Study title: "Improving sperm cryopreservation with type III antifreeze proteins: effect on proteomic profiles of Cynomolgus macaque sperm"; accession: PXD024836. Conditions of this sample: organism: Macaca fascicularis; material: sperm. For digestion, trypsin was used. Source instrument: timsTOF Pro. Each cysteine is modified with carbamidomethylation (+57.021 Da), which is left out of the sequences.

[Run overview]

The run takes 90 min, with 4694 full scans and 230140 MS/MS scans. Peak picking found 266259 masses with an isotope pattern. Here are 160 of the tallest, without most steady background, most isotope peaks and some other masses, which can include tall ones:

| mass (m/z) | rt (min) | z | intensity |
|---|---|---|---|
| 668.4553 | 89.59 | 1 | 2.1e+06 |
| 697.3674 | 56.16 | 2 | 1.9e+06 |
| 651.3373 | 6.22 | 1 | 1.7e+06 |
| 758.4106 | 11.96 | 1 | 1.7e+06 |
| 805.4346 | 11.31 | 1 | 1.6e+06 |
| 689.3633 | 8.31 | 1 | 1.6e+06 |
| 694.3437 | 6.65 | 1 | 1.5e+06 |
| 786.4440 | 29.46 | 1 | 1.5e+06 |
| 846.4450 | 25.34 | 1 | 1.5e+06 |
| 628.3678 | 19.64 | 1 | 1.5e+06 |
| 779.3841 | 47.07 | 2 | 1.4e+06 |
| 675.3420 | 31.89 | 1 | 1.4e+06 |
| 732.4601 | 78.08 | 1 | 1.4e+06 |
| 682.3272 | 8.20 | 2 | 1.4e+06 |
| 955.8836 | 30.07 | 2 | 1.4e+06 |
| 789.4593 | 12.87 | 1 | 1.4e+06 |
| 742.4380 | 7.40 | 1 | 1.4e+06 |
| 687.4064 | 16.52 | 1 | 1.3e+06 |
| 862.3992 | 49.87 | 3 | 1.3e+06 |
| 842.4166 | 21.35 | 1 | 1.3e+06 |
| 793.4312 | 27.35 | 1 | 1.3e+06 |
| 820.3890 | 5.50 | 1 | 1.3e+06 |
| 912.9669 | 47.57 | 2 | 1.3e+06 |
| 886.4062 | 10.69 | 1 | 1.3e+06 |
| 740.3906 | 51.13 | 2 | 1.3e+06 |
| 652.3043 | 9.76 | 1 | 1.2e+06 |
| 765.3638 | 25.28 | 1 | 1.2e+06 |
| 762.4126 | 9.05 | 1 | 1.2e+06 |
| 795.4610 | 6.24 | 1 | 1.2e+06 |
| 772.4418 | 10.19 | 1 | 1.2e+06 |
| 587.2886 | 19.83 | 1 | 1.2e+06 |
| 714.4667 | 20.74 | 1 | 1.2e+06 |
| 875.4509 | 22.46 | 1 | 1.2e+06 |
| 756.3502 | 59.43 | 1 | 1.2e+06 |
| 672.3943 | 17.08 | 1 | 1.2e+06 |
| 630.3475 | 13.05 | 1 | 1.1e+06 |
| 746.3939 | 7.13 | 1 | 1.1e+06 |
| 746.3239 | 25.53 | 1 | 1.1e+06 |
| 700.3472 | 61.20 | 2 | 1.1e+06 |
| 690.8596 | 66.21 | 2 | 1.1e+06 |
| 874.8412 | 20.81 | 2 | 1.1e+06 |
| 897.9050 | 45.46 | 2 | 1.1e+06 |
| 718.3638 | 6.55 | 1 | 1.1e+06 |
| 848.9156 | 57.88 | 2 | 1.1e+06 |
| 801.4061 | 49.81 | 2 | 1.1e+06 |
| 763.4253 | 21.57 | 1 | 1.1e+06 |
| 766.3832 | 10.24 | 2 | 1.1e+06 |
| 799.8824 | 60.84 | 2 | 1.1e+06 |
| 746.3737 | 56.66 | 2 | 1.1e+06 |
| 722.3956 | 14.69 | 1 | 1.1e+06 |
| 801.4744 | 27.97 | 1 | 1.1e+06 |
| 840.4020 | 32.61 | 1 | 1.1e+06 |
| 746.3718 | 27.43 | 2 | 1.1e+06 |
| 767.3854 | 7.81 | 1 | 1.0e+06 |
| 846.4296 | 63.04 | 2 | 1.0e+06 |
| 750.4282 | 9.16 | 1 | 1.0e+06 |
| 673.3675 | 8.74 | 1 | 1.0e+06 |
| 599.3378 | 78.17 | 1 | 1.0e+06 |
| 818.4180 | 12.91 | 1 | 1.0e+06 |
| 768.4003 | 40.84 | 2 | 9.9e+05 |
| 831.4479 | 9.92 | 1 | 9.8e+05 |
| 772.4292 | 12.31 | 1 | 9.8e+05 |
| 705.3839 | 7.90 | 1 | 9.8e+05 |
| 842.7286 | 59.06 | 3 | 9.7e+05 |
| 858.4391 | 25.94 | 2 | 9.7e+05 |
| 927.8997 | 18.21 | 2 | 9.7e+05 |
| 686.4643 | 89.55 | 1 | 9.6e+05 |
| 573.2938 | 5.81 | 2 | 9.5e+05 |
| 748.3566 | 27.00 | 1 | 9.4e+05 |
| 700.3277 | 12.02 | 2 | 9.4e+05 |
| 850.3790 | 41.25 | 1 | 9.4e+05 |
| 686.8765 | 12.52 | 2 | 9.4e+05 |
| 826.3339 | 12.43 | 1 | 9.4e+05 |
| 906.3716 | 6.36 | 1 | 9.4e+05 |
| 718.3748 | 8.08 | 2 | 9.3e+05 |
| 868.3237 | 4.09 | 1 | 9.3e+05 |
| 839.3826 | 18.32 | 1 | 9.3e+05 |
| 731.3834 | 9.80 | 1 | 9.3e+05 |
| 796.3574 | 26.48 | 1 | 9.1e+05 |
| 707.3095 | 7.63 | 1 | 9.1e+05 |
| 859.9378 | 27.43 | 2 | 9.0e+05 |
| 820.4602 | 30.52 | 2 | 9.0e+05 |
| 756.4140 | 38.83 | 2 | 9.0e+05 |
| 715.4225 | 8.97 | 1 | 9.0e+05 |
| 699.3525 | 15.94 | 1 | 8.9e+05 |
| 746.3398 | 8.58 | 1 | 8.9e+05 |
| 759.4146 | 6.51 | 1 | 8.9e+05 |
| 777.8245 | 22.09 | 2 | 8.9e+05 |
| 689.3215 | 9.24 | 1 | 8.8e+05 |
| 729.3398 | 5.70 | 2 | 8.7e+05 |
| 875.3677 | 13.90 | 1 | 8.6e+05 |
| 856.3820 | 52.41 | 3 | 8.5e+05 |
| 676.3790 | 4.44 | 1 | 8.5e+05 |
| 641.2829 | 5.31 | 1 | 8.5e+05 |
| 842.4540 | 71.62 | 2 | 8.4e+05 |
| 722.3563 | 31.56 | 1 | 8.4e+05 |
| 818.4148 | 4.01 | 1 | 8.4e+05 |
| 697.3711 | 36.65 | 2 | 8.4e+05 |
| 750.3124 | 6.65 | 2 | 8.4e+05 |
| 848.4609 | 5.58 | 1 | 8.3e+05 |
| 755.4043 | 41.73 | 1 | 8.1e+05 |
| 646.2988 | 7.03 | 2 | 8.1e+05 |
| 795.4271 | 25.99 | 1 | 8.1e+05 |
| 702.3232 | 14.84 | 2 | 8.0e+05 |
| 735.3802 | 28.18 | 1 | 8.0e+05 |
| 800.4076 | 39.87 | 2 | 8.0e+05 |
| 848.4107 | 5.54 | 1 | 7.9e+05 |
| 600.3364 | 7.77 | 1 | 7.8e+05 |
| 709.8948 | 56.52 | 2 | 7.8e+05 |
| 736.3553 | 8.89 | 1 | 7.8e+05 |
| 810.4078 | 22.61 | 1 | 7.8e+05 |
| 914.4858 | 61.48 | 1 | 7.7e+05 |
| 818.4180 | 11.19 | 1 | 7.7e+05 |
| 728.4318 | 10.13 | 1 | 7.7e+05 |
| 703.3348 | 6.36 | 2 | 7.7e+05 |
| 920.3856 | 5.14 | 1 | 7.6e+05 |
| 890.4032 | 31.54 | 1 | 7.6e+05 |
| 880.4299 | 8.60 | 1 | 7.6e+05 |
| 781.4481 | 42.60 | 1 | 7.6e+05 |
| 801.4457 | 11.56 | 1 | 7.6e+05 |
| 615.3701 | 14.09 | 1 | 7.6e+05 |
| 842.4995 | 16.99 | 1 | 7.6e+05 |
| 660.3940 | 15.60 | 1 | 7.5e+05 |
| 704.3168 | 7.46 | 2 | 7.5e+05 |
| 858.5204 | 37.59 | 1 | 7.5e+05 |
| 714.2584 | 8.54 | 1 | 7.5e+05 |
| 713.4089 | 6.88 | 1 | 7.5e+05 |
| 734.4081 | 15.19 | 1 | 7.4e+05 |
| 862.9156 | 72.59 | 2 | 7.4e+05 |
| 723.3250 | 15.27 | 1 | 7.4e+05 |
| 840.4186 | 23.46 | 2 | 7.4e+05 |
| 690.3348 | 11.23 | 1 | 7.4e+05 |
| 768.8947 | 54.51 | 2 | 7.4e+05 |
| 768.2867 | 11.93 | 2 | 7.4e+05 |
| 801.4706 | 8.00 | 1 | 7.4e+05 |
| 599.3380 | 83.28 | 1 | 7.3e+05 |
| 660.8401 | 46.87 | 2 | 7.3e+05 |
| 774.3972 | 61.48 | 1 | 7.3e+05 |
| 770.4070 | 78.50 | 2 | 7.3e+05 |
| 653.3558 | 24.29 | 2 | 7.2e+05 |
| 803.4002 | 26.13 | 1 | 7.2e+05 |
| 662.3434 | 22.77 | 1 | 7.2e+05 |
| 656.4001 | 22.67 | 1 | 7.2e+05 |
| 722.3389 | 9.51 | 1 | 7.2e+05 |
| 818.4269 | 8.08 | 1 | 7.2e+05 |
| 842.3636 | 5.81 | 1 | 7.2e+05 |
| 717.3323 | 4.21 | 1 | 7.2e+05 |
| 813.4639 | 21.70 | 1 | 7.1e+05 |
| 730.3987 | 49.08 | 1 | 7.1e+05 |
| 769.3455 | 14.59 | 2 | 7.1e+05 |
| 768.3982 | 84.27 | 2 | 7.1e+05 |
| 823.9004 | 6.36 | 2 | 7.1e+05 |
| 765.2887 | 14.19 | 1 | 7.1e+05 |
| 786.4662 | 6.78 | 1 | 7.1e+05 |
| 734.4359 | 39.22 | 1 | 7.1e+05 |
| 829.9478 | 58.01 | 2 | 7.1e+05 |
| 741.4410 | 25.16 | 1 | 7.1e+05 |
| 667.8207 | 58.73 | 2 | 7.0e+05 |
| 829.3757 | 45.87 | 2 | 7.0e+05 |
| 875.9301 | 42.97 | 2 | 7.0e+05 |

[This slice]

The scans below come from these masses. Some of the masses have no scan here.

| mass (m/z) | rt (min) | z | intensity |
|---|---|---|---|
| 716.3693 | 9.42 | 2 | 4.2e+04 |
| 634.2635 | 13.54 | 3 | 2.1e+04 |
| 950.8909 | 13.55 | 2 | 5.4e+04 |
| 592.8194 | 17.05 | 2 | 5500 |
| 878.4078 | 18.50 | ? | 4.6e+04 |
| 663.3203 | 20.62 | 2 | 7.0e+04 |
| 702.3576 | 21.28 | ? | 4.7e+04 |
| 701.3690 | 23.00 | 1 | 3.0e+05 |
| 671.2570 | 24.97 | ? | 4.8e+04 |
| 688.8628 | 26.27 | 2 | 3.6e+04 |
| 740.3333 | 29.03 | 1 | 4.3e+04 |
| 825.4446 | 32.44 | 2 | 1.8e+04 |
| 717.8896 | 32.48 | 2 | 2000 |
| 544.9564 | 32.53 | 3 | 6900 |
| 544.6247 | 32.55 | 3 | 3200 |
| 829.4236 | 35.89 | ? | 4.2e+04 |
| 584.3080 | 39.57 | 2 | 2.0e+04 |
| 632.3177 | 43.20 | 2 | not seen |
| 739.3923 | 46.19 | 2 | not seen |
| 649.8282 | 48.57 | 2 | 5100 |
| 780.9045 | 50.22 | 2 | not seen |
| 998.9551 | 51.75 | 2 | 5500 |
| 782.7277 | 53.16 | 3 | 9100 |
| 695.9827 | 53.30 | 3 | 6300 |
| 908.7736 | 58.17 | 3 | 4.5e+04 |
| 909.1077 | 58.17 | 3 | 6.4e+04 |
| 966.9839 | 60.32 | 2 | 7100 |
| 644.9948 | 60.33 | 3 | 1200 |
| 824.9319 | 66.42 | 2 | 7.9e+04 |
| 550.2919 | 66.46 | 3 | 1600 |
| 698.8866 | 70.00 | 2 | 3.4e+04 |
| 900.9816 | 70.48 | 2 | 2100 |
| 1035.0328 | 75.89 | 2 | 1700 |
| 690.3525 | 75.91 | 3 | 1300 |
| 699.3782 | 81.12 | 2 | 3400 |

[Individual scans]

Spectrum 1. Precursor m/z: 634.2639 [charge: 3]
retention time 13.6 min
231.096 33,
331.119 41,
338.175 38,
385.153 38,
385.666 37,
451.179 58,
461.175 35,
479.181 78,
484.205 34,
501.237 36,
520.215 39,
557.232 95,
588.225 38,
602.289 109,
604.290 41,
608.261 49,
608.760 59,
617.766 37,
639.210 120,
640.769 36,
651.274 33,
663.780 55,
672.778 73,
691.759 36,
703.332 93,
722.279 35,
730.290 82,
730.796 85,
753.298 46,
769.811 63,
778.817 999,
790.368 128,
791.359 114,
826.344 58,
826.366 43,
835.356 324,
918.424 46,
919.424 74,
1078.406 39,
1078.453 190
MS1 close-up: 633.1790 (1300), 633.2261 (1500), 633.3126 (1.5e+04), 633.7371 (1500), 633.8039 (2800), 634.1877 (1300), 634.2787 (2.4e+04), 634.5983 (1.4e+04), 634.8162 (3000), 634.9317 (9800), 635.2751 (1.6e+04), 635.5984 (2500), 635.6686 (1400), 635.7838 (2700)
Fragment annotation:
- 338.175: y2 +YR
- 501.237: y3 +Y
- 602.289: y4 +T
- 703.332: y5 +T
- 790.368: y6 +S
- 918.424: y7 +Q
- 1078.453: y8 +C
- 608.261: y9^2 +H
- 672.778: y10^2 +E
- 730.290: y11^2 +D
- 778.817: y12^2 +P
- 835.356: y13^2 +L
- 557.232: b5
- 663.780: y10-H2O^2
- 769.811: y12-H2O^2
- 826.344: y13-H2O^2
- 691.759: b12-H2O^2
- 479.181: internal-PDEH
- 639.210: internal-PDEHC
- 608.760: y9^2 isotope
- 730.796: y11^2 isotope
Sequence: ACLPDEHCQSTTYYR
P(correct): 99%
Not ruled out: none found

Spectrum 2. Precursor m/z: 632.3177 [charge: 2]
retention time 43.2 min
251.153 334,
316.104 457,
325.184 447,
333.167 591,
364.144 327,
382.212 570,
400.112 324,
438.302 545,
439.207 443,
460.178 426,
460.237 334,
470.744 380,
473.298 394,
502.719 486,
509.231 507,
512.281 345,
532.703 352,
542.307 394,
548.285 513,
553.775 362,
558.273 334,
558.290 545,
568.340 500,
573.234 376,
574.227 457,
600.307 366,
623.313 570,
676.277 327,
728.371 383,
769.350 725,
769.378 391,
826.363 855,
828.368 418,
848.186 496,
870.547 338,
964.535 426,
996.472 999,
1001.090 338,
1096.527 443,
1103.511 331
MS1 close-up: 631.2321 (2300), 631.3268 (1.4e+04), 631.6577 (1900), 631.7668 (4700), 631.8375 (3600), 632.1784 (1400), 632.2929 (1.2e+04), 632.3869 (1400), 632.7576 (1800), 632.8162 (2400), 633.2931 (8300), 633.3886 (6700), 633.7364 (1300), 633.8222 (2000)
Fragment annotation:
- 439.207: y3 +YEK
- 769.350: y6 +CVA
- 826.363: y7 +G
- 996.472: y9 +GI
- 548.285: y10^2 +V
- 325.184: b4
- 623.313: prec-H2O^2
- 364.144: internal-AYE
Sequence: PAVGIGCVAYEK
P(correct): 80%
Not ruled out: none found

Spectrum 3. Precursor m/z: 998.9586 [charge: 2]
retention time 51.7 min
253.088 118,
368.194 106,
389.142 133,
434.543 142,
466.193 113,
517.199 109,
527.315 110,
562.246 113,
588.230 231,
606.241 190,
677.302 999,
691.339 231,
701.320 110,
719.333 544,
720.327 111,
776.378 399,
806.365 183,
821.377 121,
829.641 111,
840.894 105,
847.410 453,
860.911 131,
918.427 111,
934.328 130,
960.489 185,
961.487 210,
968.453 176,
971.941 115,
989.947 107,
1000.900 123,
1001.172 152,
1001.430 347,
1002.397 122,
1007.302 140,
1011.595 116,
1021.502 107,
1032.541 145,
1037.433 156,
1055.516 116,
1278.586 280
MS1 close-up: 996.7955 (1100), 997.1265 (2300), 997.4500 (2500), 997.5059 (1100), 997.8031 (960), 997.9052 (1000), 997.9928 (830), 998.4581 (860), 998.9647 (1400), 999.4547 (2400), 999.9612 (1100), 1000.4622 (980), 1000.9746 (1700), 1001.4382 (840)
Fragment annotation:
- 677.302: y6
- 776.378: y7 +V
- 847.410: y8 +A
- 960.489: y9 +L
- 1278.586: y12 +SCA
- 606.241: b7
- 719.333: b8 +I
- 806.365: b9 +S
- 1037.433: b11 +CA
- 588.230: b7-H2O
- 701.320: b8-H2O
- 691.339: a8
- 989.947: prec-H2O^2
- 961.487: y9 isotope
Sequence: YGGGAAEISCALAVSQEADK
P(correct): 90%
Not ruled out: none found

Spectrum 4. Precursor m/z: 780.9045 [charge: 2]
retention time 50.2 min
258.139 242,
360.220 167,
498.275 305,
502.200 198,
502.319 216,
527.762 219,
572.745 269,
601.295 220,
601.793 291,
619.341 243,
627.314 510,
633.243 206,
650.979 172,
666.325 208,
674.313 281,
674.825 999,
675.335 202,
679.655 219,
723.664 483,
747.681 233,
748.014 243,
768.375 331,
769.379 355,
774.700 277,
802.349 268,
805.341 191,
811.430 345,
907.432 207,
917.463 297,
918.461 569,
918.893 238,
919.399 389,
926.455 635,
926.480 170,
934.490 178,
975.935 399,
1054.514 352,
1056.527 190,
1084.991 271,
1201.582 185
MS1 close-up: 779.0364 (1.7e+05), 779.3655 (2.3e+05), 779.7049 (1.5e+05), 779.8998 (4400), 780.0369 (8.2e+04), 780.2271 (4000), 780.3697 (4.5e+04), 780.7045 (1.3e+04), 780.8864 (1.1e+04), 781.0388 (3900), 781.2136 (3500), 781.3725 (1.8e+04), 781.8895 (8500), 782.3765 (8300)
Fragment annotation:
- 498.275: y4
- 627.314: y5 +E
- 811.430: y7 +AI
- 926.455: y8 +D
- 1054.514: y9 +Q
- 527.762: y9^2
- 1201.582: y10 +F
- 601.295: y10^2
- 674.825: y11^2 +F
- 360.220: b3 +LVF
- 934.490: b8
- 917.463: b8-NH3
- 601.793: y10^2 isotope
Sequence: LVFFQDAIEHVSR
P(correct): 99%
Not ruled out: none found

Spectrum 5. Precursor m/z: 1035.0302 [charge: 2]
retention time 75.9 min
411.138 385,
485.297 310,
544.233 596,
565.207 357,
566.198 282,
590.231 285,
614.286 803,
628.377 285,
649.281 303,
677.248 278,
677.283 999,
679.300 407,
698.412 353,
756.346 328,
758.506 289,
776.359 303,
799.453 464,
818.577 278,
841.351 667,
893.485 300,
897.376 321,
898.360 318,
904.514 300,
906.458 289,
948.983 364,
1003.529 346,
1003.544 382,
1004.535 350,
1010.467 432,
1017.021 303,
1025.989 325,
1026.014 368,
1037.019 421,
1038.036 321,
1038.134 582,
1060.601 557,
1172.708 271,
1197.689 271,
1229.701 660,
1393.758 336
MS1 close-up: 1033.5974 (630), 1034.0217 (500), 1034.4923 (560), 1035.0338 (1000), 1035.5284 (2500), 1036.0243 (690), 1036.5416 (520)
Fragment annotation:
- 485.297: y4
- 698.412: y7 +AAA
- 799.453: y8 +T
- 1172.708: y11 +LFL
- 1229.701: y12 +G
- 904.514: y18^2
- 677.283: b8
- 897.376: b10 +YG
- 1010.467: b11 +L
- 1026.014: prec-H2O^2
Sequence: M[Oxidation]GGSSGALYGLFLTAAAQPLK
P(correct): 90%
Not ruled out: none found

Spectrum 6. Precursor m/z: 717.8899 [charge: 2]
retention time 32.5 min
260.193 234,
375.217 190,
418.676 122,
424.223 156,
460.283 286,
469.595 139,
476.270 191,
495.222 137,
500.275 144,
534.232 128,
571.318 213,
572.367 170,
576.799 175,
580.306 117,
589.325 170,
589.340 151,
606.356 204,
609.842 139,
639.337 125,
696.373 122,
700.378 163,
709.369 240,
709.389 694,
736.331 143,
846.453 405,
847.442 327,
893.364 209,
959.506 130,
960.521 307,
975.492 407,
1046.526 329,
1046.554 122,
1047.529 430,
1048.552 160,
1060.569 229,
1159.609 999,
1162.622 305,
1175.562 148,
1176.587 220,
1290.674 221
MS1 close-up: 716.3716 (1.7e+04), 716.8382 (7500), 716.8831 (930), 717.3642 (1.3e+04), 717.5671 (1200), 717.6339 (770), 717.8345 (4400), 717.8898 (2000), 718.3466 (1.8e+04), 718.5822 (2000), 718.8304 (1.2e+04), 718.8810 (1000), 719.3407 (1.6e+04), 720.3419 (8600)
Fragment annotation:
- 260.193: y2 +LK
- 375.217: y3 +D
- 476.270: y4 +T
- 846.453: y7 +QEI
- 975.492: y8 +E
- 1046.526: y9 +A
- 1159.609: y10 +L
- 580.306: y10^2
- 460.283: b4
- 589.340: b5 +E
- 959.506: b8 +QEI
- 1060.569: b9 +T
- 1175.562: b10 +D
- 571.318: b5-H2O
- 700.378: b6-NH3
- 709.389: prec-NH3^2
- 1047.529: y9 isotope
Sequence: KFLAEQEITDLK
P(correct): 99%
Not ruled out: none found

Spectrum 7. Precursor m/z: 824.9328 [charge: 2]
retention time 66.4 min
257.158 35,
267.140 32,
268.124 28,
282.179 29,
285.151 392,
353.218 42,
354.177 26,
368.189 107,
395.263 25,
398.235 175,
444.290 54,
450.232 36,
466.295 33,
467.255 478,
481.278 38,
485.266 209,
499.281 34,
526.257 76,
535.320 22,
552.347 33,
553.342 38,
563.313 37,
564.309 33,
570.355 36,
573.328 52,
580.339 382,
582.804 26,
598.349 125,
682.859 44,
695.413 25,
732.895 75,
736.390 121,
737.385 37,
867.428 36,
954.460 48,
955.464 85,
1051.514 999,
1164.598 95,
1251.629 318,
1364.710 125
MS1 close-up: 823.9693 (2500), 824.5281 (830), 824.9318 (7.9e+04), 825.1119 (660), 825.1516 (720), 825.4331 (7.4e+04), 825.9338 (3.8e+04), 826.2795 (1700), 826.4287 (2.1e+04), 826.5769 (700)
Fragment annotation:
- 444.290: y4
- 573.328: y5 +E
- 736.390: y6 +Y
- 867.428: y7 +M
- 954.460: y8 +S
- 1051.514: y9 +P
- 526.257: y9^2
- 1164.598: y10 +L
- 582.804: y10^2
- 1251.629: y11 +S
- 1364.710: y12 +I
- 682.859: y12^2
- 285.151: b3 +NAV
- 398.235: b4 +I
- 485.266: b5 +S
- 598.349: b6 +L
- 267.140: b3-H2O
- 268.124: b3-NH3
- 467.255: b5-H2O
- 580.339: b6-H2O
- 257.158: a3
- 570.355: a6
Sequence: NAVISLPSMYEGLVR
P(correct): 99%
Not ruled out: none found

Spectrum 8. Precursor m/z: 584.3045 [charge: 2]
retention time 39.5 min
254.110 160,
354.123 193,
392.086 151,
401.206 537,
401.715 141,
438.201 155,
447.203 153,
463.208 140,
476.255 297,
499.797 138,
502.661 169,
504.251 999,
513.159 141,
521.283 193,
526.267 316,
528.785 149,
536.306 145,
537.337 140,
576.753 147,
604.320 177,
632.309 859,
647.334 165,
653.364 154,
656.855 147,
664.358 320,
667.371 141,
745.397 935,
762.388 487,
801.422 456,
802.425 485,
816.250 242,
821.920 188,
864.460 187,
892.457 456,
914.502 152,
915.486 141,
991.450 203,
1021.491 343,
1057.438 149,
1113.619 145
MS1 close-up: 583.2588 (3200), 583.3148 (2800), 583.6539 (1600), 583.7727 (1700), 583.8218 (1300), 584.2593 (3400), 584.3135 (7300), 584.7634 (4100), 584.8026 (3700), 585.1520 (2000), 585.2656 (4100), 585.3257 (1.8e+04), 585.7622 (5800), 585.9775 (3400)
Fragment annotation:
- 536.306: y4
- 664.358: y5 +Q
- 801.422: y6 +H
- 401.206: y6^2
- 914.502: y7 +L
- 528.785: y9^2 +AA
- 254.110: b3 +[Gln->pyro-Glu]-QAA
- 504.251: b5 +LH
- 632.309: b6 +Q
- 745.397: b7 +L
- 892.457: b8 +F
- 1021.491: b9 +E
- 647.334: y5-NH3
- 476.255: a5
- 864.460: a8
Sequence: [Gln->pyro-Glu]-QAALHQLFEK
P(correct): 99%
Not ruled out: none found

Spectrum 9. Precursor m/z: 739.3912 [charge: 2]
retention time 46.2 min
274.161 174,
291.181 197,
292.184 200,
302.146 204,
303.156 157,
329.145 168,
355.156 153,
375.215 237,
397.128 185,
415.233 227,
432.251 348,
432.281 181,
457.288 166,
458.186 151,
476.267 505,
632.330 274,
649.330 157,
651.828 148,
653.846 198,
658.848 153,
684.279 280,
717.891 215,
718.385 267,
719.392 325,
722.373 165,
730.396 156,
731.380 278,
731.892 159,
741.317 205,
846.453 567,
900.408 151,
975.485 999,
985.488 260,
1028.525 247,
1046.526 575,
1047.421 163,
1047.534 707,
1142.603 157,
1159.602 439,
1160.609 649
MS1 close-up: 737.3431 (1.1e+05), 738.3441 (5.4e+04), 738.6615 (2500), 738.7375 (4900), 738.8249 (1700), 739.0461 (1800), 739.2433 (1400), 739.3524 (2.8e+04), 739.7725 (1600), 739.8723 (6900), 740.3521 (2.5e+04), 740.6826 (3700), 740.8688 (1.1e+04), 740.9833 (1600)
Relative to scan 6, this peptide measures about 43.00 Da heavier. Shared peaks include scan 6's y3, y4, y7, y8, y9 and y10. Moved by the same mass: scan 6's b5 to 632.330.
Fragment annotation:
- 375.215: y3 +DLK
- 476.267: y4 +T
- 718.385: y6 +EI
- 846.453: y7 +Q
- 975.485: y8 +E
- 1046.526: y9 +A
- 1159.602: y10 +L
- 653.846: y11^2 +F
- 432.251: b3 +K[Carbamyl]FL
- 632.330: b5 +AE
- 1028.525: y9-H2O
- 1142.603: y10-NH3
- 302.146: b2-NH3
- 415.233: b3-NH3
- 985.488: b8-NH3
- 291.181: a2
- 730.396: prec-H2O^2
- 458.186: internal-AEQE
- 1047.534: y9 isotope
Sequence: K[Carbamyl]FLAEQEITDLK
P(correct): 90%
Not ruled out: none found

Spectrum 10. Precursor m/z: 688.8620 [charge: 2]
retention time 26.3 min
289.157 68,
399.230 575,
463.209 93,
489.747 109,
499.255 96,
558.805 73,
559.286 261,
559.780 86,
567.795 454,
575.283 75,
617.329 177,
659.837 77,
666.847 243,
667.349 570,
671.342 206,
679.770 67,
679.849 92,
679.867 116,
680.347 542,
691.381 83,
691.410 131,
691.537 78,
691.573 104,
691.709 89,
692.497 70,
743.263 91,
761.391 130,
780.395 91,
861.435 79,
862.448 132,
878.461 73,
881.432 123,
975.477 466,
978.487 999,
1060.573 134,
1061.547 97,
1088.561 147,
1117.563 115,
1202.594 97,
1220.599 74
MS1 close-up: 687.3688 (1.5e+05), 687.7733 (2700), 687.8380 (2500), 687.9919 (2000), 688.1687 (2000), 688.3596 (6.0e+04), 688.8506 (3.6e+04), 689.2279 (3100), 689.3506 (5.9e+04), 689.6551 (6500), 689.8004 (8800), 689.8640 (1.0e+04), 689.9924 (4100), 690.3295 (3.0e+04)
Fragment annotation:
- 289.157: y2 +NR
- 617.329: y5 +TNL
- 780.395: y6 +Y
- 881.432: y7 +T
- 978.487: y8 +P
- 489.747: y8^2
- 567.795: y9^2 +R
- 399.230: b3 +IER
- 861.435: b7
- 975.477: b8 +N
- 1088.561: b9 +L
- 1202.594: b10 +N
- 499.255: y4-NH3
- 1117.563: y9-NH3
- 559.286: y9-NH3^2
- 679.849: prec-H2O^2
- 680.347: prec-NH3^2
- 463.209: internal-PTYT
Sequence: IERPTYTNLNR
P(correct): 99%
Not ruled out: none found

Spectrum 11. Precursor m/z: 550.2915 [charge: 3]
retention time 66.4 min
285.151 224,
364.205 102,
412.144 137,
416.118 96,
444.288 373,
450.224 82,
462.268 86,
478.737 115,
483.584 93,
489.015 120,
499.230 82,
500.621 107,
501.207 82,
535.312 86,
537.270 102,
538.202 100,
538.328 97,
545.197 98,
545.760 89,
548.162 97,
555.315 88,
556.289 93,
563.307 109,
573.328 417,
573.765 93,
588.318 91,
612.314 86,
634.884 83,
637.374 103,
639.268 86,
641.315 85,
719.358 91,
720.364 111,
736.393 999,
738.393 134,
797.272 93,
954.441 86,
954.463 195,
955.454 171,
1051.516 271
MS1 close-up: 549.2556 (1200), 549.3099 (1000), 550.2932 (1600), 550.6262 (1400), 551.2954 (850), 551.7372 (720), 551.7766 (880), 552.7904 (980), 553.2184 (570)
Same neutral mass as scan 7, in a different charge state and at about the same time. Shared peaks include scan 7's b3, y4, y5, y6, y8 and y9.
Fragment annotation:
- 444.288: y4
- 573.328: y5 +E
- 736.393: y6 +Y
- 954.463: y8 +SM
- 1051.516: y9 +P
- 285.151: b3 +NAV
- 555.315: y5-H2O
Sequence: NAVISLPSMYEGLVR
P(correct): 90%
Not ruled out: none found

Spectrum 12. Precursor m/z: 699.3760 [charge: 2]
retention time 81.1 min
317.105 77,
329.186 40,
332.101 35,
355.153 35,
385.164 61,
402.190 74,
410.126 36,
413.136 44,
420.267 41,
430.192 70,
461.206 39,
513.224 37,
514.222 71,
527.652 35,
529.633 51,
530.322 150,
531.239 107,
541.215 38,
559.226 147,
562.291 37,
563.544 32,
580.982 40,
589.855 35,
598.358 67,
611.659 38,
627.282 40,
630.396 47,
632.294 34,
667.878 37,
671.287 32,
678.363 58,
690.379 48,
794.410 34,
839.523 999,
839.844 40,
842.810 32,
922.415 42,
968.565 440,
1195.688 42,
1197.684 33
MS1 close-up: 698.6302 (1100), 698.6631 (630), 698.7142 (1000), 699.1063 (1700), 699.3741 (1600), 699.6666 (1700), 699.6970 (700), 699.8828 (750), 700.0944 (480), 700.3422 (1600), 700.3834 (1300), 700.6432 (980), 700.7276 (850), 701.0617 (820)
Fragment annotation:
- 530.322: y4
- 839.523: y7 +PLV
- 420.267: y7^2
- 968.565: y8 +E
- 1195.688: y11 +GGL
- 317.105: b4
- 430.192: b5 +L
- 559.226: b6 +E
- 541.215: b6-H2O
- 402.190: a5
Sequence: N[Deamidated]SGGLEPLVELLR
P(correct): 85%
Not ruled out: none found

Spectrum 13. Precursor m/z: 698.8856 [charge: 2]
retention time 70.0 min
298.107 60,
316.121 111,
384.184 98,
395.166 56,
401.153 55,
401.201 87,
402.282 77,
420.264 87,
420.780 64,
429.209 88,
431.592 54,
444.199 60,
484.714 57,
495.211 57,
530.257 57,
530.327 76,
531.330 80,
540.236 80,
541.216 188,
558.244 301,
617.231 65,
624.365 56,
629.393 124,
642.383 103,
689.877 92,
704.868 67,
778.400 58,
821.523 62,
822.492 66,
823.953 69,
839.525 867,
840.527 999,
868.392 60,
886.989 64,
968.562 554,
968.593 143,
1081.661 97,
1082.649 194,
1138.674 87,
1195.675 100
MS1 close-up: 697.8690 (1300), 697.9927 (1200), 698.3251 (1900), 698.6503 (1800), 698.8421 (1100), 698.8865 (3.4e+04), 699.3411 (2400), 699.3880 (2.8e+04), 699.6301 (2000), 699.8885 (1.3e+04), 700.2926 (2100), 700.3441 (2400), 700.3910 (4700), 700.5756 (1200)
Compared with scan 12, this peptide measures about 0.98 Da lighter. Shared peaks include that scan's y4, y7, y7^2, y8 and y11. Moved by the same mass: that scan's b4 to 316.121, b5 to 429.209, b6 to 558.244.
Fragment annotation:
- 530.327: y4
- 629.393: y5 +V
- 839.525: y7 +PL
- 420.264: y7^2
- 968.562: y8 +E
- 1081.661: y9 +L
- 1138.674: y10 +G
- 1195.675: y11 +G
- 316.121: b4
- 429.209: b5 +L
- 558.244: b6 +E
- 821.523: y7-H2O
- 822.492: y7-NH3
- 298.107: b4-H2O
- 540.236: b6-H2O
- 541.216: b6-NH3
- 689.877: prec-H2O^2
Sequence: NSGGLEPLVELLR
P(correct): 99%
Not ruled out: none found

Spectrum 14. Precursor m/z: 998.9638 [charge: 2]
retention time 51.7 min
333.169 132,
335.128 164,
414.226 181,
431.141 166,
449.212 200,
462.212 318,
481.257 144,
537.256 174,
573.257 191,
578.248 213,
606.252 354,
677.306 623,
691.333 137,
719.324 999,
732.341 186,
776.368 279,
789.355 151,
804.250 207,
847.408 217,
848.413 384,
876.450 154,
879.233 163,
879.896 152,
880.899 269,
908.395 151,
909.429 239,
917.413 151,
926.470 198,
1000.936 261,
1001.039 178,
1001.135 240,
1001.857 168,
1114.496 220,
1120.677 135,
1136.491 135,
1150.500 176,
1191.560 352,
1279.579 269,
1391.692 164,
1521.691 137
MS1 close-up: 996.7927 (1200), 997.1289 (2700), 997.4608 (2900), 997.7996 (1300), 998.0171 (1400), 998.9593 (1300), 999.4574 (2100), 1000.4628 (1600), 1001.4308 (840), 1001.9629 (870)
Same precursor as scan 3 and at about the same time. The peaks in common include that scan's b7, b8, y6, y7 and y8.
Fragment annotation:
- 333.169: y3 +ADK
- 462.212: y4 +E
- 677.306: y6 +SQ
- 776.368: y7 +V
- 847.408: y8 +A
- 1191.560: y11 +CAL
- 1391.692: y13 +IS
- 917.413: y19^2
- 335.128: b4
- 606.252: b7 +AAE
- 719.324: b8 +I
- 1150.500: b12
- 573.257: y5-NH3
- 879.896: y18-H2O^2
- 578.248: a7
- 691.333: a8
Sequence: YGGGAAEISCALAVSQEADK
P(correct): 90%
Not ruled out: none found

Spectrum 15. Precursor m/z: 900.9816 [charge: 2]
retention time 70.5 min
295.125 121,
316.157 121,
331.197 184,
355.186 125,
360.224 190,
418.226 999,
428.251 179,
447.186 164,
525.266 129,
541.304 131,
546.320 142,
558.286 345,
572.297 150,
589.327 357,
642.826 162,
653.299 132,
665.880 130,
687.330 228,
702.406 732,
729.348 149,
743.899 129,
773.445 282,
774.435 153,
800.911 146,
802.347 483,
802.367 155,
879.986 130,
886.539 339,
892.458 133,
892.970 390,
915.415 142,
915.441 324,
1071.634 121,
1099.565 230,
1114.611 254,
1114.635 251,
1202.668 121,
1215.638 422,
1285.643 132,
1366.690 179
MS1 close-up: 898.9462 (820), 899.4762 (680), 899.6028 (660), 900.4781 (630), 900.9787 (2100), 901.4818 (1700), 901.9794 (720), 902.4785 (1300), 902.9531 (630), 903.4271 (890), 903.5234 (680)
Fragment annotation:
- 331.197: y3 +PSK
- 418.226: y4 +S
- 589.327: y5 +K[Carbamyl]
- 702.406: y6 +L
- 773.445: y7 +A
- 886.539: y8 +L
- 1114.635: y10 +DL
- 558.286: b5
- 687.330: b6 +E
- 802.367: b7 +D
- 915.441: b8 +L
- 1099.565: b10 +LA
- 572.297: y5-NH3
- 1366.690: b12-NH3
- 892.458: prec-NH3^2
Sequence: LAMLEEDLLALK[Carbamyl]SPSK
P(correct): 90%
Not ruled out: none found

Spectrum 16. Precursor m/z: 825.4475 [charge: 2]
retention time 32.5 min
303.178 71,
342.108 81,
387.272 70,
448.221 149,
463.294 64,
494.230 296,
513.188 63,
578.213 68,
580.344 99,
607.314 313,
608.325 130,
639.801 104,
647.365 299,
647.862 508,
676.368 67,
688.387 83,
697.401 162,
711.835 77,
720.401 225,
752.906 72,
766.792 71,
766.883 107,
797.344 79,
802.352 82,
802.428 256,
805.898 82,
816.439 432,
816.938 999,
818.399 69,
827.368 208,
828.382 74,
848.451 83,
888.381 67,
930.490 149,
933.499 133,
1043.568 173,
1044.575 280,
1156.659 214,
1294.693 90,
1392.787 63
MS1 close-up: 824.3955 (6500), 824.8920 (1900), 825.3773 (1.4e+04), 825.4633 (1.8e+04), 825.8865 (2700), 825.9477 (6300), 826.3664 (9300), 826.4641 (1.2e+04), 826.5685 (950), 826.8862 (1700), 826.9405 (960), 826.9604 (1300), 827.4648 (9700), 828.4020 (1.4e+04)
Fragment annotation:
- 688.387: y6
- 802.428: y7 +N
- 930.490: y8 +Q
- 1043.568: y9 +I
- 1156.659: y10 +L
- 647.365: y11^2 +H
- 1392.787: y12 +V
- 494.230: b4
- 607.314: b5 +L
- 720.401: b6 +I
- 848.451: b7 +Q
- 816.439: prec-H2O^2
- 816.938: prec-NH3^2
- 463.294: internal-VHLI
Sequence: EQVHLIQNAIIESR
P(correct): 99%
Not ruled out: none found

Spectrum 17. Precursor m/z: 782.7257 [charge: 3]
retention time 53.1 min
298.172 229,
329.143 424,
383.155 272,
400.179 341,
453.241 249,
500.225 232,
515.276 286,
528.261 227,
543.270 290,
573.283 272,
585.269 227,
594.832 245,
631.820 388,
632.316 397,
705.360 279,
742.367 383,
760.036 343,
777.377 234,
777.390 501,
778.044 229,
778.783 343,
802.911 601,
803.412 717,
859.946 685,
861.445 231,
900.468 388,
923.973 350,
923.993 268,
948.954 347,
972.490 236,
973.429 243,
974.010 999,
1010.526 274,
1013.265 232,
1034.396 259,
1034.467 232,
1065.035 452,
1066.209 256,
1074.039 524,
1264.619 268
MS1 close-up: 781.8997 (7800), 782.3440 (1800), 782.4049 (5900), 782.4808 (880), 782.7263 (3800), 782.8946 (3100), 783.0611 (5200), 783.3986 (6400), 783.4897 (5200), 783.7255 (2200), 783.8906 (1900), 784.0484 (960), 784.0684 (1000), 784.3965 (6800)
Fragment annotation:
- 631.820: y10^2
- 802.911: y13^2 +TQL
- 974.010: y16^2 +TQL
- 1074.039: y18^2 +EA
- 329.143: b3 +AQE
- 400.179: b4 +A
- 742.367: b7 +TQL
- 1065.035: y18-H2O^2
- 383.155: b4-NH3
- 803.412: y13^2 isotope
Sequence: AQEATQLTQLPHFQYQAIMK
P(correct): 90%
Not ruled out: none found

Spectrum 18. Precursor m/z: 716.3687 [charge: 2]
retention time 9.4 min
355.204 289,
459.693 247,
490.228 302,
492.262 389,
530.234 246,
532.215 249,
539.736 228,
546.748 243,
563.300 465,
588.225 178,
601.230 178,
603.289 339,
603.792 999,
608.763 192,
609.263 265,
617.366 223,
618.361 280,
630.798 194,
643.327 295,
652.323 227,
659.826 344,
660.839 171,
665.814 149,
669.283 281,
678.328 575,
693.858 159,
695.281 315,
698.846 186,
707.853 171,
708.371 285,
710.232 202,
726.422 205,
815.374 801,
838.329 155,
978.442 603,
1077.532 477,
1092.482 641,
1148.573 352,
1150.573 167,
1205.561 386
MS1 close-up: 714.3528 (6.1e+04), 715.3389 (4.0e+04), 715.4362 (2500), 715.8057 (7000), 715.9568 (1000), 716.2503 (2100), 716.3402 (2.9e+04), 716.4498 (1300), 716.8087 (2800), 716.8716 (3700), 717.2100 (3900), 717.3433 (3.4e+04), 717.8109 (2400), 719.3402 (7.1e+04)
Fragment annotation:
- 355.204: y3 +AHK
- 492.262: y4 +H
- 563.300: y5 +A
- 678.328: y6 +D
- 815.374: y7 +H
- 978.442: y8 +Y
- 1092.482: y9 +N
- 546.748: y9^2
- 1205.561: y10 +L
- 603.289: y10^2
- 659.826: y11^2 +L
- 617.366: b5
- 1077.532: b9
- 1148.573: b10 +A
- 643.327: b11^2 +H
- 707.853: prec-NH3^2
Sequence: LLLNYHDAHAHK
P(correct): 99%
Not ruled out: none found

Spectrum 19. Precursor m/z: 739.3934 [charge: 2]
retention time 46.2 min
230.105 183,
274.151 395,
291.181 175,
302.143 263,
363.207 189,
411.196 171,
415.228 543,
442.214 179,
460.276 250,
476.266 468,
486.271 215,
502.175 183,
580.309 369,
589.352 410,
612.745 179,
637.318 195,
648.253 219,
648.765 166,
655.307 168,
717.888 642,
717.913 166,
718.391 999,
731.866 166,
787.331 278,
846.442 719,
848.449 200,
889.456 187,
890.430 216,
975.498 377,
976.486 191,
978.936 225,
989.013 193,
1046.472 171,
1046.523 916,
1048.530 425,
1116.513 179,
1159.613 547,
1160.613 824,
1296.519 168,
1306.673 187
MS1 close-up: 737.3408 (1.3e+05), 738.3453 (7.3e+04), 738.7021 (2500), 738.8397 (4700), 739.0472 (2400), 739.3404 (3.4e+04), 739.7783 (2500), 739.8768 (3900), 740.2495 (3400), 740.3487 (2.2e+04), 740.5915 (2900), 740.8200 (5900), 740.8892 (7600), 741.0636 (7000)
The same precursor as scan 9 and at about the same time. The peaks in common include scan 9's y4, y6, y7, y8, y9 and y10.
Fragment annotation:
- 476.266: y4
- 589.352: y5 +I
- 718.391: y6 +E
- 846.442: y7 +Q
- 975.498: y8 +E
- 1046.523: y9 +A
- 1159.613: y10 +L
- 580.309: y10^2
- 1306.673: y11 +F
- 302.143: b2-NH3
- 415.228: b3-NH3
- 486.271: b4-NH3
- 291.181: a2
Sequence: K[Carbamyl]FLAEQEITDLK
P(correct): 90%
Not ruled out: none found

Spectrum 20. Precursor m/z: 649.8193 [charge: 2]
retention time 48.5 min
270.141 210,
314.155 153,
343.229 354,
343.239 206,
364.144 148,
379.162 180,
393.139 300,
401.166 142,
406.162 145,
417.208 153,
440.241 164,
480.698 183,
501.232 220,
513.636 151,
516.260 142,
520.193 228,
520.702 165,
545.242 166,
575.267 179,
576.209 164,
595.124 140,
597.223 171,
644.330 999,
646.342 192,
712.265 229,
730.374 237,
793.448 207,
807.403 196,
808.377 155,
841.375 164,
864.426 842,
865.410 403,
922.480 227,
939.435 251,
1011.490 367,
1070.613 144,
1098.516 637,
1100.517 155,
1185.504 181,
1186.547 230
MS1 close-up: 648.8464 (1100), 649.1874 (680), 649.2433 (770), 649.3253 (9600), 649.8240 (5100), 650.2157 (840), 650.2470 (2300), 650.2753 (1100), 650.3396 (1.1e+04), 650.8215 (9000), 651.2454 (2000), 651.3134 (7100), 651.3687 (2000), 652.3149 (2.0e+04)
Fragment annotation:
- 343.229: y3 +PVK
- 644.330: y5 +WD
- 807.403: y6 +Y
- 864.426: y7 +G
- 1011.490: y8 +F
- 1098.516: y9 +S
- 841.375: b7
- 440.241: y4-H2O
- 314.155: y5-NH3^2
- 270.141: b3-H2O
- 417.208: b4-H2O
Sequence: ISSFGYWDPVK
P(correct): 99%
Not ruled out: none found

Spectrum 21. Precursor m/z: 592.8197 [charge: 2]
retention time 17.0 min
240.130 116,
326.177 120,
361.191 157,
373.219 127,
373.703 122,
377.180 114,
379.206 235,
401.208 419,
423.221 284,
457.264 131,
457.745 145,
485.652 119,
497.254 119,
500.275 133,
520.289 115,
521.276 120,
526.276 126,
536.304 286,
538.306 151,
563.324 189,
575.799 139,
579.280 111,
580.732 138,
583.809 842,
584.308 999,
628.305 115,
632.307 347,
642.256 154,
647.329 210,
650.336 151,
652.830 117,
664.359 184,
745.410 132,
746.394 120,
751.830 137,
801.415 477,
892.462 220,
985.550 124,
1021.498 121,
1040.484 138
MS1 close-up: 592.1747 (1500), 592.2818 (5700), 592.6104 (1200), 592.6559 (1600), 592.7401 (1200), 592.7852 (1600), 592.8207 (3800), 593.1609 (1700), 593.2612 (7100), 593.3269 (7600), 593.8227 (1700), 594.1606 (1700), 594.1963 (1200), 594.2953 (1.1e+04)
Compared with scan 8, the neutral mass is about 17.03 Da heavier. Shared peaks include scan 8's y4, y5, y6 and y6^2. Moved by the same mass: that scan's b5 to 521.276.
Fragment annotation:
- 423.221: y3 +FEK
- 536.304: y4 +L
- 664.359: y5 +Q
- 801.415: y6 +H
- 401.208: y6^2
- 457.745: y7^2 +L
- 985.550: y8 +A
- 521.276: b5
- 647.329: y5-NH3
- 632.307: b6-NH3
- 892.462: b8-NH3
- 1021.498: b9-NH3
- 583.809: prec-H2O^2
- 584.308: prec-NH3^2
- 379.206: internal-LHQ
- 526.276: internal-HQLF
Sequence: QAALHQLFEK
P(correct): 99%
Not ruled out: none found

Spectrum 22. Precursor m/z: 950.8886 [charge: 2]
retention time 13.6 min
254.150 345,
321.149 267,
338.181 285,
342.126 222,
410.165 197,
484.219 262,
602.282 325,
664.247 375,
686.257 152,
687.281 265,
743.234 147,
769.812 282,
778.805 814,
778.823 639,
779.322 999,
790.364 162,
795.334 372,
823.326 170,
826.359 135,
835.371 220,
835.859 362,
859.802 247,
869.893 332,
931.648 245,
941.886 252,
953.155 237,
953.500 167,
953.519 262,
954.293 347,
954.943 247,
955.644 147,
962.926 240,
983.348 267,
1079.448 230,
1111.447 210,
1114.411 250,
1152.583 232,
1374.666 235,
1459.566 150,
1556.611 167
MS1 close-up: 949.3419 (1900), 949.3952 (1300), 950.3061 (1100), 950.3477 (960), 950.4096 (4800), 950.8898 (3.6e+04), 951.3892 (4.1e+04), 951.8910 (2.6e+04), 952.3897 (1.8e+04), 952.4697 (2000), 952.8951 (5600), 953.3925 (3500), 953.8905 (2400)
Same neutral mass as scan 1, at another charge and at about the same time. Shared peaks include that scan's y2, y4, y6, y12^2 and y13^2.
Fragment annotation:
- 338.181: y2 +YR
- 602.282: y4 +TY
- 790.364: y6 +ST
- 1459.566: y11
- 1556.611: y12 +P
- 778.823: y12^2
- 835.371: y13^2 +L
- 823.326: b7
- 983.348: b8 +C
- 1111.447: b9 +Q
- 321.149: y2-NH3
- 484.219: y3-NH3
- 769.812: y12-H2O^2
- 826.359: y13-H2O^2
- 795.334: a7
- 941.886: prec-H2O^2
- 342.126: internal-PDE
- 779.322: y12^2 isotope
Sequence: ACLPDEHCQSTTYYR
P(correct): 99%
Not ruled out: none found

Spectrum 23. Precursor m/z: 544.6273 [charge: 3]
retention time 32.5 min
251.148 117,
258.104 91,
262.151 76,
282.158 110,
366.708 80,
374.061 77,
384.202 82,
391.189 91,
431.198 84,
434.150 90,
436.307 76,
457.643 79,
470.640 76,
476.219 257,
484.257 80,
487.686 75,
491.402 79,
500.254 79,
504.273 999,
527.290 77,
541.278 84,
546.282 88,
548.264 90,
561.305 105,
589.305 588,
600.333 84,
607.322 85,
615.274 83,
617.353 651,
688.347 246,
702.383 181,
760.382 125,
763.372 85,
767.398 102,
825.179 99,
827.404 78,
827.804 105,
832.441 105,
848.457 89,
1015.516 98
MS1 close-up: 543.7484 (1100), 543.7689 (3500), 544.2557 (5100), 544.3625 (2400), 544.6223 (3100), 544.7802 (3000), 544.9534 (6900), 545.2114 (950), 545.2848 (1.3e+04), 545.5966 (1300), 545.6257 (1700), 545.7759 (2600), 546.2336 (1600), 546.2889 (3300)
Fragment annotation: nothing assigned
Sequence: unidentified

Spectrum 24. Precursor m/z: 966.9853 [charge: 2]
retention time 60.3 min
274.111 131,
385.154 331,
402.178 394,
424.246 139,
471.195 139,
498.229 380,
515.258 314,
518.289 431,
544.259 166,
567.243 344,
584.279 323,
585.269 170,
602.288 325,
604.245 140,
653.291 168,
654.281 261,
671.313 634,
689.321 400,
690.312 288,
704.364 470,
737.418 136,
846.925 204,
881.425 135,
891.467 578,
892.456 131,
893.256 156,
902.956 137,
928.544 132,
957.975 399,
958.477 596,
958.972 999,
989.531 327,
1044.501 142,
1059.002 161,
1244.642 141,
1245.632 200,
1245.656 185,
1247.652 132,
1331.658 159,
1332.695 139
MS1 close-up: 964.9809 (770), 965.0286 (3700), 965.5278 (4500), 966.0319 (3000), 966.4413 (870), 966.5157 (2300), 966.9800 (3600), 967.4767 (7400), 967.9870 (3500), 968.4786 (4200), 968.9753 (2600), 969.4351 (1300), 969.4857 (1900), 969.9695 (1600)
Fragment annotation:
- 518.289: y4
- 704.364: y5 +W
- 989.531: y8 +VSV
- 1244.642: y11 +PSA
- 902.956: y16^2
- 402.178: b3 +QLC
- 515.258: b4 +L
- 602.288: b5 +S
- 689.321: b6 +S
- 385.154: b3-NH3
- 498.229: b4-NH3
- 584.279: b5-H2O
- 585.269: b5-NH3
- 671.313: b6-H2O
- 957.975: prec-H2O^2
- 958.477: prec-NH3^2
- 958.972: prec-NH3^2 isotope
- 1245.656: y11 isotope
Sequence: QLCLSSPSAVSVWTIER
P(correct): 99%
Not ruled out: none found

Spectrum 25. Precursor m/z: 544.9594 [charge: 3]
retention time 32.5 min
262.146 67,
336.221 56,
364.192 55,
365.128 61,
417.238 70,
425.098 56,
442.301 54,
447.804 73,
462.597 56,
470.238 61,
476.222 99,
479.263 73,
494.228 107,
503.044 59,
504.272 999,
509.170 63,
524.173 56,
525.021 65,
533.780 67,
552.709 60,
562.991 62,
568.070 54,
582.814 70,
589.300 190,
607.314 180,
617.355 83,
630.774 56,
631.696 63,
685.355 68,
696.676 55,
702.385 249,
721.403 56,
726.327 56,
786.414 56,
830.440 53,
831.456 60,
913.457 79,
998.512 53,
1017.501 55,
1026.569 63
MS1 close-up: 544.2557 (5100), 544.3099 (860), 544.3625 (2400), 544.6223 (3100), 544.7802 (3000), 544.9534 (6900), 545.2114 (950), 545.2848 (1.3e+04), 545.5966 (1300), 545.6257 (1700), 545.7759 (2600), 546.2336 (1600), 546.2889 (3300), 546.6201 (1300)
Fragment annotation:
- 262.146: y2 +SR
- 504.272: y4 +IE
- 617.355: y5 +I
- 913.457: y8 +QN[Ammonia-loss]A
- 1026.569: y9 +I
- 494.228: b4
- 607.314: b5 +L
- 476.222: b4-H2O
- 589.300: b5-H2O
- 702.385: b6-H2O
- 830.440: b7-H2O
- 998.512: b9-H2O
Sequence: EQVHLIQN[Ammonia-loss]AIIESR
P(correct): 35%
Not ruled out: none found

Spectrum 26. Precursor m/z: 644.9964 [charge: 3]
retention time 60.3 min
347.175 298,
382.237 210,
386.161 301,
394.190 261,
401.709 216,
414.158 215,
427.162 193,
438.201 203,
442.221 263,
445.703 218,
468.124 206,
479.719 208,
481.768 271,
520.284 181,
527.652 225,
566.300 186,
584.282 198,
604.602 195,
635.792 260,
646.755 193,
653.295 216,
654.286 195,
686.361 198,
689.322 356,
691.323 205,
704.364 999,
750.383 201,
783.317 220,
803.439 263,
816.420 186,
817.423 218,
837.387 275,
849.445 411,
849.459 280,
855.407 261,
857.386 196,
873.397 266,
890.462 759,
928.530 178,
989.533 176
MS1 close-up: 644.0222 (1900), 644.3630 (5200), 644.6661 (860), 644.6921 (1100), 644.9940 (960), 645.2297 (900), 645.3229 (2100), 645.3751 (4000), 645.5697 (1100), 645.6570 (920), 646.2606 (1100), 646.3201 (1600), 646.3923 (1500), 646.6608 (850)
The same neutral mass as scan 24, in a different charge state and at about the same time. Recurring here: scan 24's b6, y5 and y8.
Fragment annotation:
- 704.364: y5
- 803.439: y6 +V
- 890.462: y7 +S
- 989.533: y8 +V
- 689.322: b6
- 873.397: b8 +PS
- 686.361: y5-H2O
- 584.282: b5-H2O
- 442.221: internal-PSAVS
Sequence: QLCLSSPSAVSVWTIER
P(correct): 90%
Not ruled out: none found

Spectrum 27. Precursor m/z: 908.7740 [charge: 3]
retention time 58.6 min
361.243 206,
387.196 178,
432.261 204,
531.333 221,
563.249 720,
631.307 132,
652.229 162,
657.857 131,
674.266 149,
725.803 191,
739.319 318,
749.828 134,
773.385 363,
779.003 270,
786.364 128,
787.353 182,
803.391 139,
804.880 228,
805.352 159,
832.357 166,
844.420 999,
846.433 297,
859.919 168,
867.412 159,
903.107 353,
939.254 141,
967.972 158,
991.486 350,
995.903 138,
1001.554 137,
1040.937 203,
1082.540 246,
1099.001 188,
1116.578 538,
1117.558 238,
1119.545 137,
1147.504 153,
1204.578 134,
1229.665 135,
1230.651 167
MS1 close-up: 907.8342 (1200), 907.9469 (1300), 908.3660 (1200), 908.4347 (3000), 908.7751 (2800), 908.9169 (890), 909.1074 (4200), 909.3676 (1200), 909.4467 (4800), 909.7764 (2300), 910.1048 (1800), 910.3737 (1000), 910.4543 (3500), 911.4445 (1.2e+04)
Fragment annotation:
- 361.243: y3 +TIK
- 1001.554: y9
- 1116.578: y10 +D
- 1229.665: y11 +L
- 803.391: y14^2 +CDT
- 867.412: y15^2 +Q
- 563.249: b4
- 773.385: b6 +PL
- 387.196: b6^2
- 844.420: b7 +A
- 991.486: b8 +F
- 1119.545: b9 +Q
- 804.880: b13^2
- 1040.937: b17^2
- 739.319: b12-H2O^2
- 903.107: prec-NH3^3
Sequence: RENYPLAFQCDTLDNNEIVATIK
P(correct): 90%
Not ruled out: none found

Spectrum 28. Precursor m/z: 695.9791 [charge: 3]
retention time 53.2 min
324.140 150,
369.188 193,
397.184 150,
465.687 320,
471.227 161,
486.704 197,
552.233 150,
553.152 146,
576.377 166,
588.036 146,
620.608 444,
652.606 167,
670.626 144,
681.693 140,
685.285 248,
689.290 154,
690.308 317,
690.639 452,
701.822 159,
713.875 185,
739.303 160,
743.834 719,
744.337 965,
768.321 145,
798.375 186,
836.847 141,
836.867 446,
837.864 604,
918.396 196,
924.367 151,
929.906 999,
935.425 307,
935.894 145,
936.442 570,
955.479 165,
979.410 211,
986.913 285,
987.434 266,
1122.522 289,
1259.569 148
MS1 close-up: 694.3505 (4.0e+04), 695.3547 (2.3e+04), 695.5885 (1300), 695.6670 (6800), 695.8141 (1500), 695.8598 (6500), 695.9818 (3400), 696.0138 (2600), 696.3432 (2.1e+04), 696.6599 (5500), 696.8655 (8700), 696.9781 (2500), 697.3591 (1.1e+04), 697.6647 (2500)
Fragment annotation:
- 685.285: y5
- 798.375: y6 +I
- 935.425: y7 +H
- 743.834: y11^2
- 836.867: y13^2 +GE
- 929.906: y14^2 +W
- 986.913: y15^2 +N
- 471.227: b4
- 918.396: y7-NH3
- 397.184: b3-NH3
- 690.308: prec-NH3^3
- 552.233: internal-PMHW
- 689.290: internal-PMHWH
- 690.639: prec-NH3^3 isotope
- 744.337: y11^2 isotope
Sequence: LNWGEPMHWHIDMYTR
P(correct): 60%
Not ruled out: LNWGEPMHWHLDMYTR (confidence 30%)

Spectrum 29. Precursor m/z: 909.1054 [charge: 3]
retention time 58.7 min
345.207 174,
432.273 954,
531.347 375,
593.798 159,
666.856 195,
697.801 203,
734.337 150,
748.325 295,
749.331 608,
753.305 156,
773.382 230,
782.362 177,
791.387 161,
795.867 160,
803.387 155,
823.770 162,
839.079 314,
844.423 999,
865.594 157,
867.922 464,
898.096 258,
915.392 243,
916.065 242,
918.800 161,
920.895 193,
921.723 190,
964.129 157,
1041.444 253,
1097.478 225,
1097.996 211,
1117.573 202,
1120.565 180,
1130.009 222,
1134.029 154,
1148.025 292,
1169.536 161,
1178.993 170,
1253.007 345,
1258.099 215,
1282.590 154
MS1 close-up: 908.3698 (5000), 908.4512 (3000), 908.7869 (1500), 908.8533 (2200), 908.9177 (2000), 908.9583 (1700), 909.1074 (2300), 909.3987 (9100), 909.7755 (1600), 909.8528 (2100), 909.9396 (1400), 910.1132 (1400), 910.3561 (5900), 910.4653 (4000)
Fragment annotation:
- 432.273: y4
- 531.347: y5 +V
- 1117.573: y10
- 867.922: y15^2
- 773.382: b6
- 844.423: b7 +A
- 697.801: b11^2
- 748.325: b12^2 +T
- 1041.444: b17^2
- 1097.996: b18^2 +I
- 795.867: b13-H2O^2
Sequence: RENYPLAFQCDTLDN[Deamidated]NEIVATIK
P(correct): 30%
Not ruled out: RENYPLAFQCDTLDNNEIVATIK selected as M+1 (confidence 30%); RENYPLAFQCDTLDNN[Deamidated]EIVATIK (confidence 25%)

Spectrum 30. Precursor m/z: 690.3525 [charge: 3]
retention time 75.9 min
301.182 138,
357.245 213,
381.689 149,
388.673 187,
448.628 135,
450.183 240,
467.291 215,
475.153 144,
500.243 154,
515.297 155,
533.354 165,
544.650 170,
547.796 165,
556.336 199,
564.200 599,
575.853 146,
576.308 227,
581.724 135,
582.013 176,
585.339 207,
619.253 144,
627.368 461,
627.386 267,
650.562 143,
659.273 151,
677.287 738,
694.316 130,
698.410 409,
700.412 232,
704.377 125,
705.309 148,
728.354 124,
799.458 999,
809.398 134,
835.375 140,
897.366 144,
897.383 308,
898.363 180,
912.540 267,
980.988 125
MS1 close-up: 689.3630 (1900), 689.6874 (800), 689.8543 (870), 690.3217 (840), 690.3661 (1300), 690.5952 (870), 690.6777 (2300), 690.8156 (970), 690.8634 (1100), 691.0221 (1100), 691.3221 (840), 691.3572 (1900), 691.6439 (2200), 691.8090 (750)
Same neutral mass as scan 5, in a different charge state and at about the same time. Recurring here: that scan's b8, b10, y7 and y8.
Fragment annotation:
- 357.245: y3 +PLK
- 556.336: y5 +AQ
- 627.368: y6 +A
- 698.410: y7 +A
- 799.458: y8 +T
- 912.540: y9 +L
- 564.200: b7
- 677.287: b8 +L
- 897.366: b10 +YG
- 467.291: y4-H2O
- 475.153: b6-H2O
- 659.273: b8-H2O
Sequence: M[Oxidation]GGSSGALYGLFLTAAAQPLK
P(correct): 90%
Not ruled out: none found

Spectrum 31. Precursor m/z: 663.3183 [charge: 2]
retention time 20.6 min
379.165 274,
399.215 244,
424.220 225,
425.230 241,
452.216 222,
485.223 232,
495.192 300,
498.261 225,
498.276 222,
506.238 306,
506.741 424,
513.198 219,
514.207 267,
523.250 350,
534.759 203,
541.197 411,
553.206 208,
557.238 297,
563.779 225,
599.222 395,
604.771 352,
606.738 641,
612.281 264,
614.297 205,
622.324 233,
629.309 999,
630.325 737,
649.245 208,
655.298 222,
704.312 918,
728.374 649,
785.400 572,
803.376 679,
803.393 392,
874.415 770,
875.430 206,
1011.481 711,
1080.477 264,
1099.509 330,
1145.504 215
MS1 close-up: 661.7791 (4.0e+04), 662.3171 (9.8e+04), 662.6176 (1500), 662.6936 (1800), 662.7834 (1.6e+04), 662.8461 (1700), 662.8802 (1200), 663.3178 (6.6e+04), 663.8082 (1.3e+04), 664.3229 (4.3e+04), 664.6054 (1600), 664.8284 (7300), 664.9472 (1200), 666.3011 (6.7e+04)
Fragment annotation:
- 704.312: y6
- 803.393: y7 +V
- 874.415: y8 +A
- 1011.481: y9 +H
- 506.238: y9^2
- 452.216: b4
- 523.250: b5 +A
- 622.324: b6 +V
- 1080.477: b10
- 604.771: y11-H2O^2
Sequence: VQSHAVAEEEAR
P(correct): 90%
Not ruled out: none found

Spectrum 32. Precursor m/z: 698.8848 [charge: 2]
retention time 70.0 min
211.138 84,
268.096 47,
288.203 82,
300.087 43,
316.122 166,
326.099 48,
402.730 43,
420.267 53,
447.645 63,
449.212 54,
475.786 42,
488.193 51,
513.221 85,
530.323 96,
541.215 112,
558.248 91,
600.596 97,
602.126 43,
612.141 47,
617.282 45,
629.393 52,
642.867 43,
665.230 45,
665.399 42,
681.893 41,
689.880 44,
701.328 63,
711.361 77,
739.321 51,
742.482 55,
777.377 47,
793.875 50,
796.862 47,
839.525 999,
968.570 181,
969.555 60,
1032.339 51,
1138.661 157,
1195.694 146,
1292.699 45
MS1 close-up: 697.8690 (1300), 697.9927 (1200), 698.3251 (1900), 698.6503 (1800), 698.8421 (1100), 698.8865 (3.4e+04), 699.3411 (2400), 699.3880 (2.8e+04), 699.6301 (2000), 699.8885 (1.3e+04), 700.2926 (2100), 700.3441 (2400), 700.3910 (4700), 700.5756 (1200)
The same precursor as scan 13 and at about the same time. Recurring here: that scan's b6, y4, y5, y7, y7^2, y8, y10 and y11.
Fragment annotation:
- 288.203: y2 +LR
- 530.323: y4 +EL
- 629.393: y5 +V
- 742.482: y6 +L
- 839.525: y7 +P
- 420.267: y7^2
- 968.570: y8 +E
- 1138.661: y10 +GL
- 1195.694: y11 +G
- 316.122: b4
- 558.248: b6 +LE
- 475.786: y8-H2O^2
- 541.215: b6-NH3
- 689.880: prec-H2O^2
Sequence: NSGGLEPLVELLR
P(correct): 99%
Not ruled out: none found

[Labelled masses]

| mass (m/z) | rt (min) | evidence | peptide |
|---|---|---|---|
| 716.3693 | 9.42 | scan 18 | LLLNYHDAHAHK |
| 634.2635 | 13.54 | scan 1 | ACLPDEHCQSTTYYR |
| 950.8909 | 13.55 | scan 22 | ACLPDEHCQSTTYYR |
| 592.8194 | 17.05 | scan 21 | QAALHQLFEK |
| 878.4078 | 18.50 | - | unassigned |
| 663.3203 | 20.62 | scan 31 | VQSHAVAEEEAR |
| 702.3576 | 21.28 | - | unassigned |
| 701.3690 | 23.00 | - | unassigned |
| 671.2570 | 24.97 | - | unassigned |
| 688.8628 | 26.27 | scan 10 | IERPTYTNLNR |
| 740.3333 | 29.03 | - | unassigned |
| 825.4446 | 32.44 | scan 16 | EQVHLIQNAIIESR |
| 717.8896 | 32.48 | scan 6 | KFLAEQEITDLK |
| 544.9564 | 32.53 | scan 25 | EQVHLIQN[Ammonia-loss]AIIESR (only a guess) |
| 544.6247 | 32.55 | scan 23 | unassigned |
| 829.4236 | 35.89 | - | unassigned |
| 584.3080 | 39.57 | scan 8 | [Gln->pyro-Glu]-QAALHQLFEK |
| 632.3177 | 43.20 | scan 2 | PAVGIGCVAYEK (uncertain) |
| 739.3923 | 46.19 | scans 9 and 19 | K[Carbamyl]FLAEQEITDLK |
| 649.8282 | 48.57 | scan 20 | ISSFGYWDPVK |
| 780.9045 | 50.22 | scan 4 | LVFFQDAIEHVSR |
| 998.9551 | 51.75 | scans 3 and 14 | YGGGAAEISCALAVSQEADK |
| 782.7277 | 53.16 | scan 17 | AQEATQLTQLPHFQYQAIMK |
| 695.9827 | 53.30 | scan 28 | LNWGEPMHWHIDMYTR (I or L uncertain) |
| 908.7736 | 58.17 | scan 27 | RENYPLAFQCDTLDNNEIVATIK |
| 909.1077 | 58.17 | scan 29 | RENYPLAFQCDTLDN[Deamidated]NEIVATIK (modification uncertain) |
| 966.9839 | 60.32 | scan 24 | QLCLSSPSAVSVWTIER |
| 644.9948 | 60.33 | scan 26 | QLCLSSPSAVSVWTIER |
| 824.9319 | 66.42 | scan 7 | NAVISLPSMYEGLVR |
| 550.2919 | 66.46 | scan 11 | NAVISLPSMYEGLVR |
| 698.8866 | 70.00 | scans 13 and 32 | NSGGLEPLVELLR |
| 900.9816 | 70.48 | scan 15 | LAMLEEDLLALK[Carbamyl]SPSK |
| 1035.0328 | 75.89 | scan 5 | M[Oxidation]GGSSGALYGLFLTAAAQPLK |
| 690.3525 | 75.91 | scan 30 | M[Oxidation]GGSSGALYGLFLTAAAQPLK |
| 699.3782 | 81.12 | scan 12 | N[Deamidated]SGGLEPLVELLR |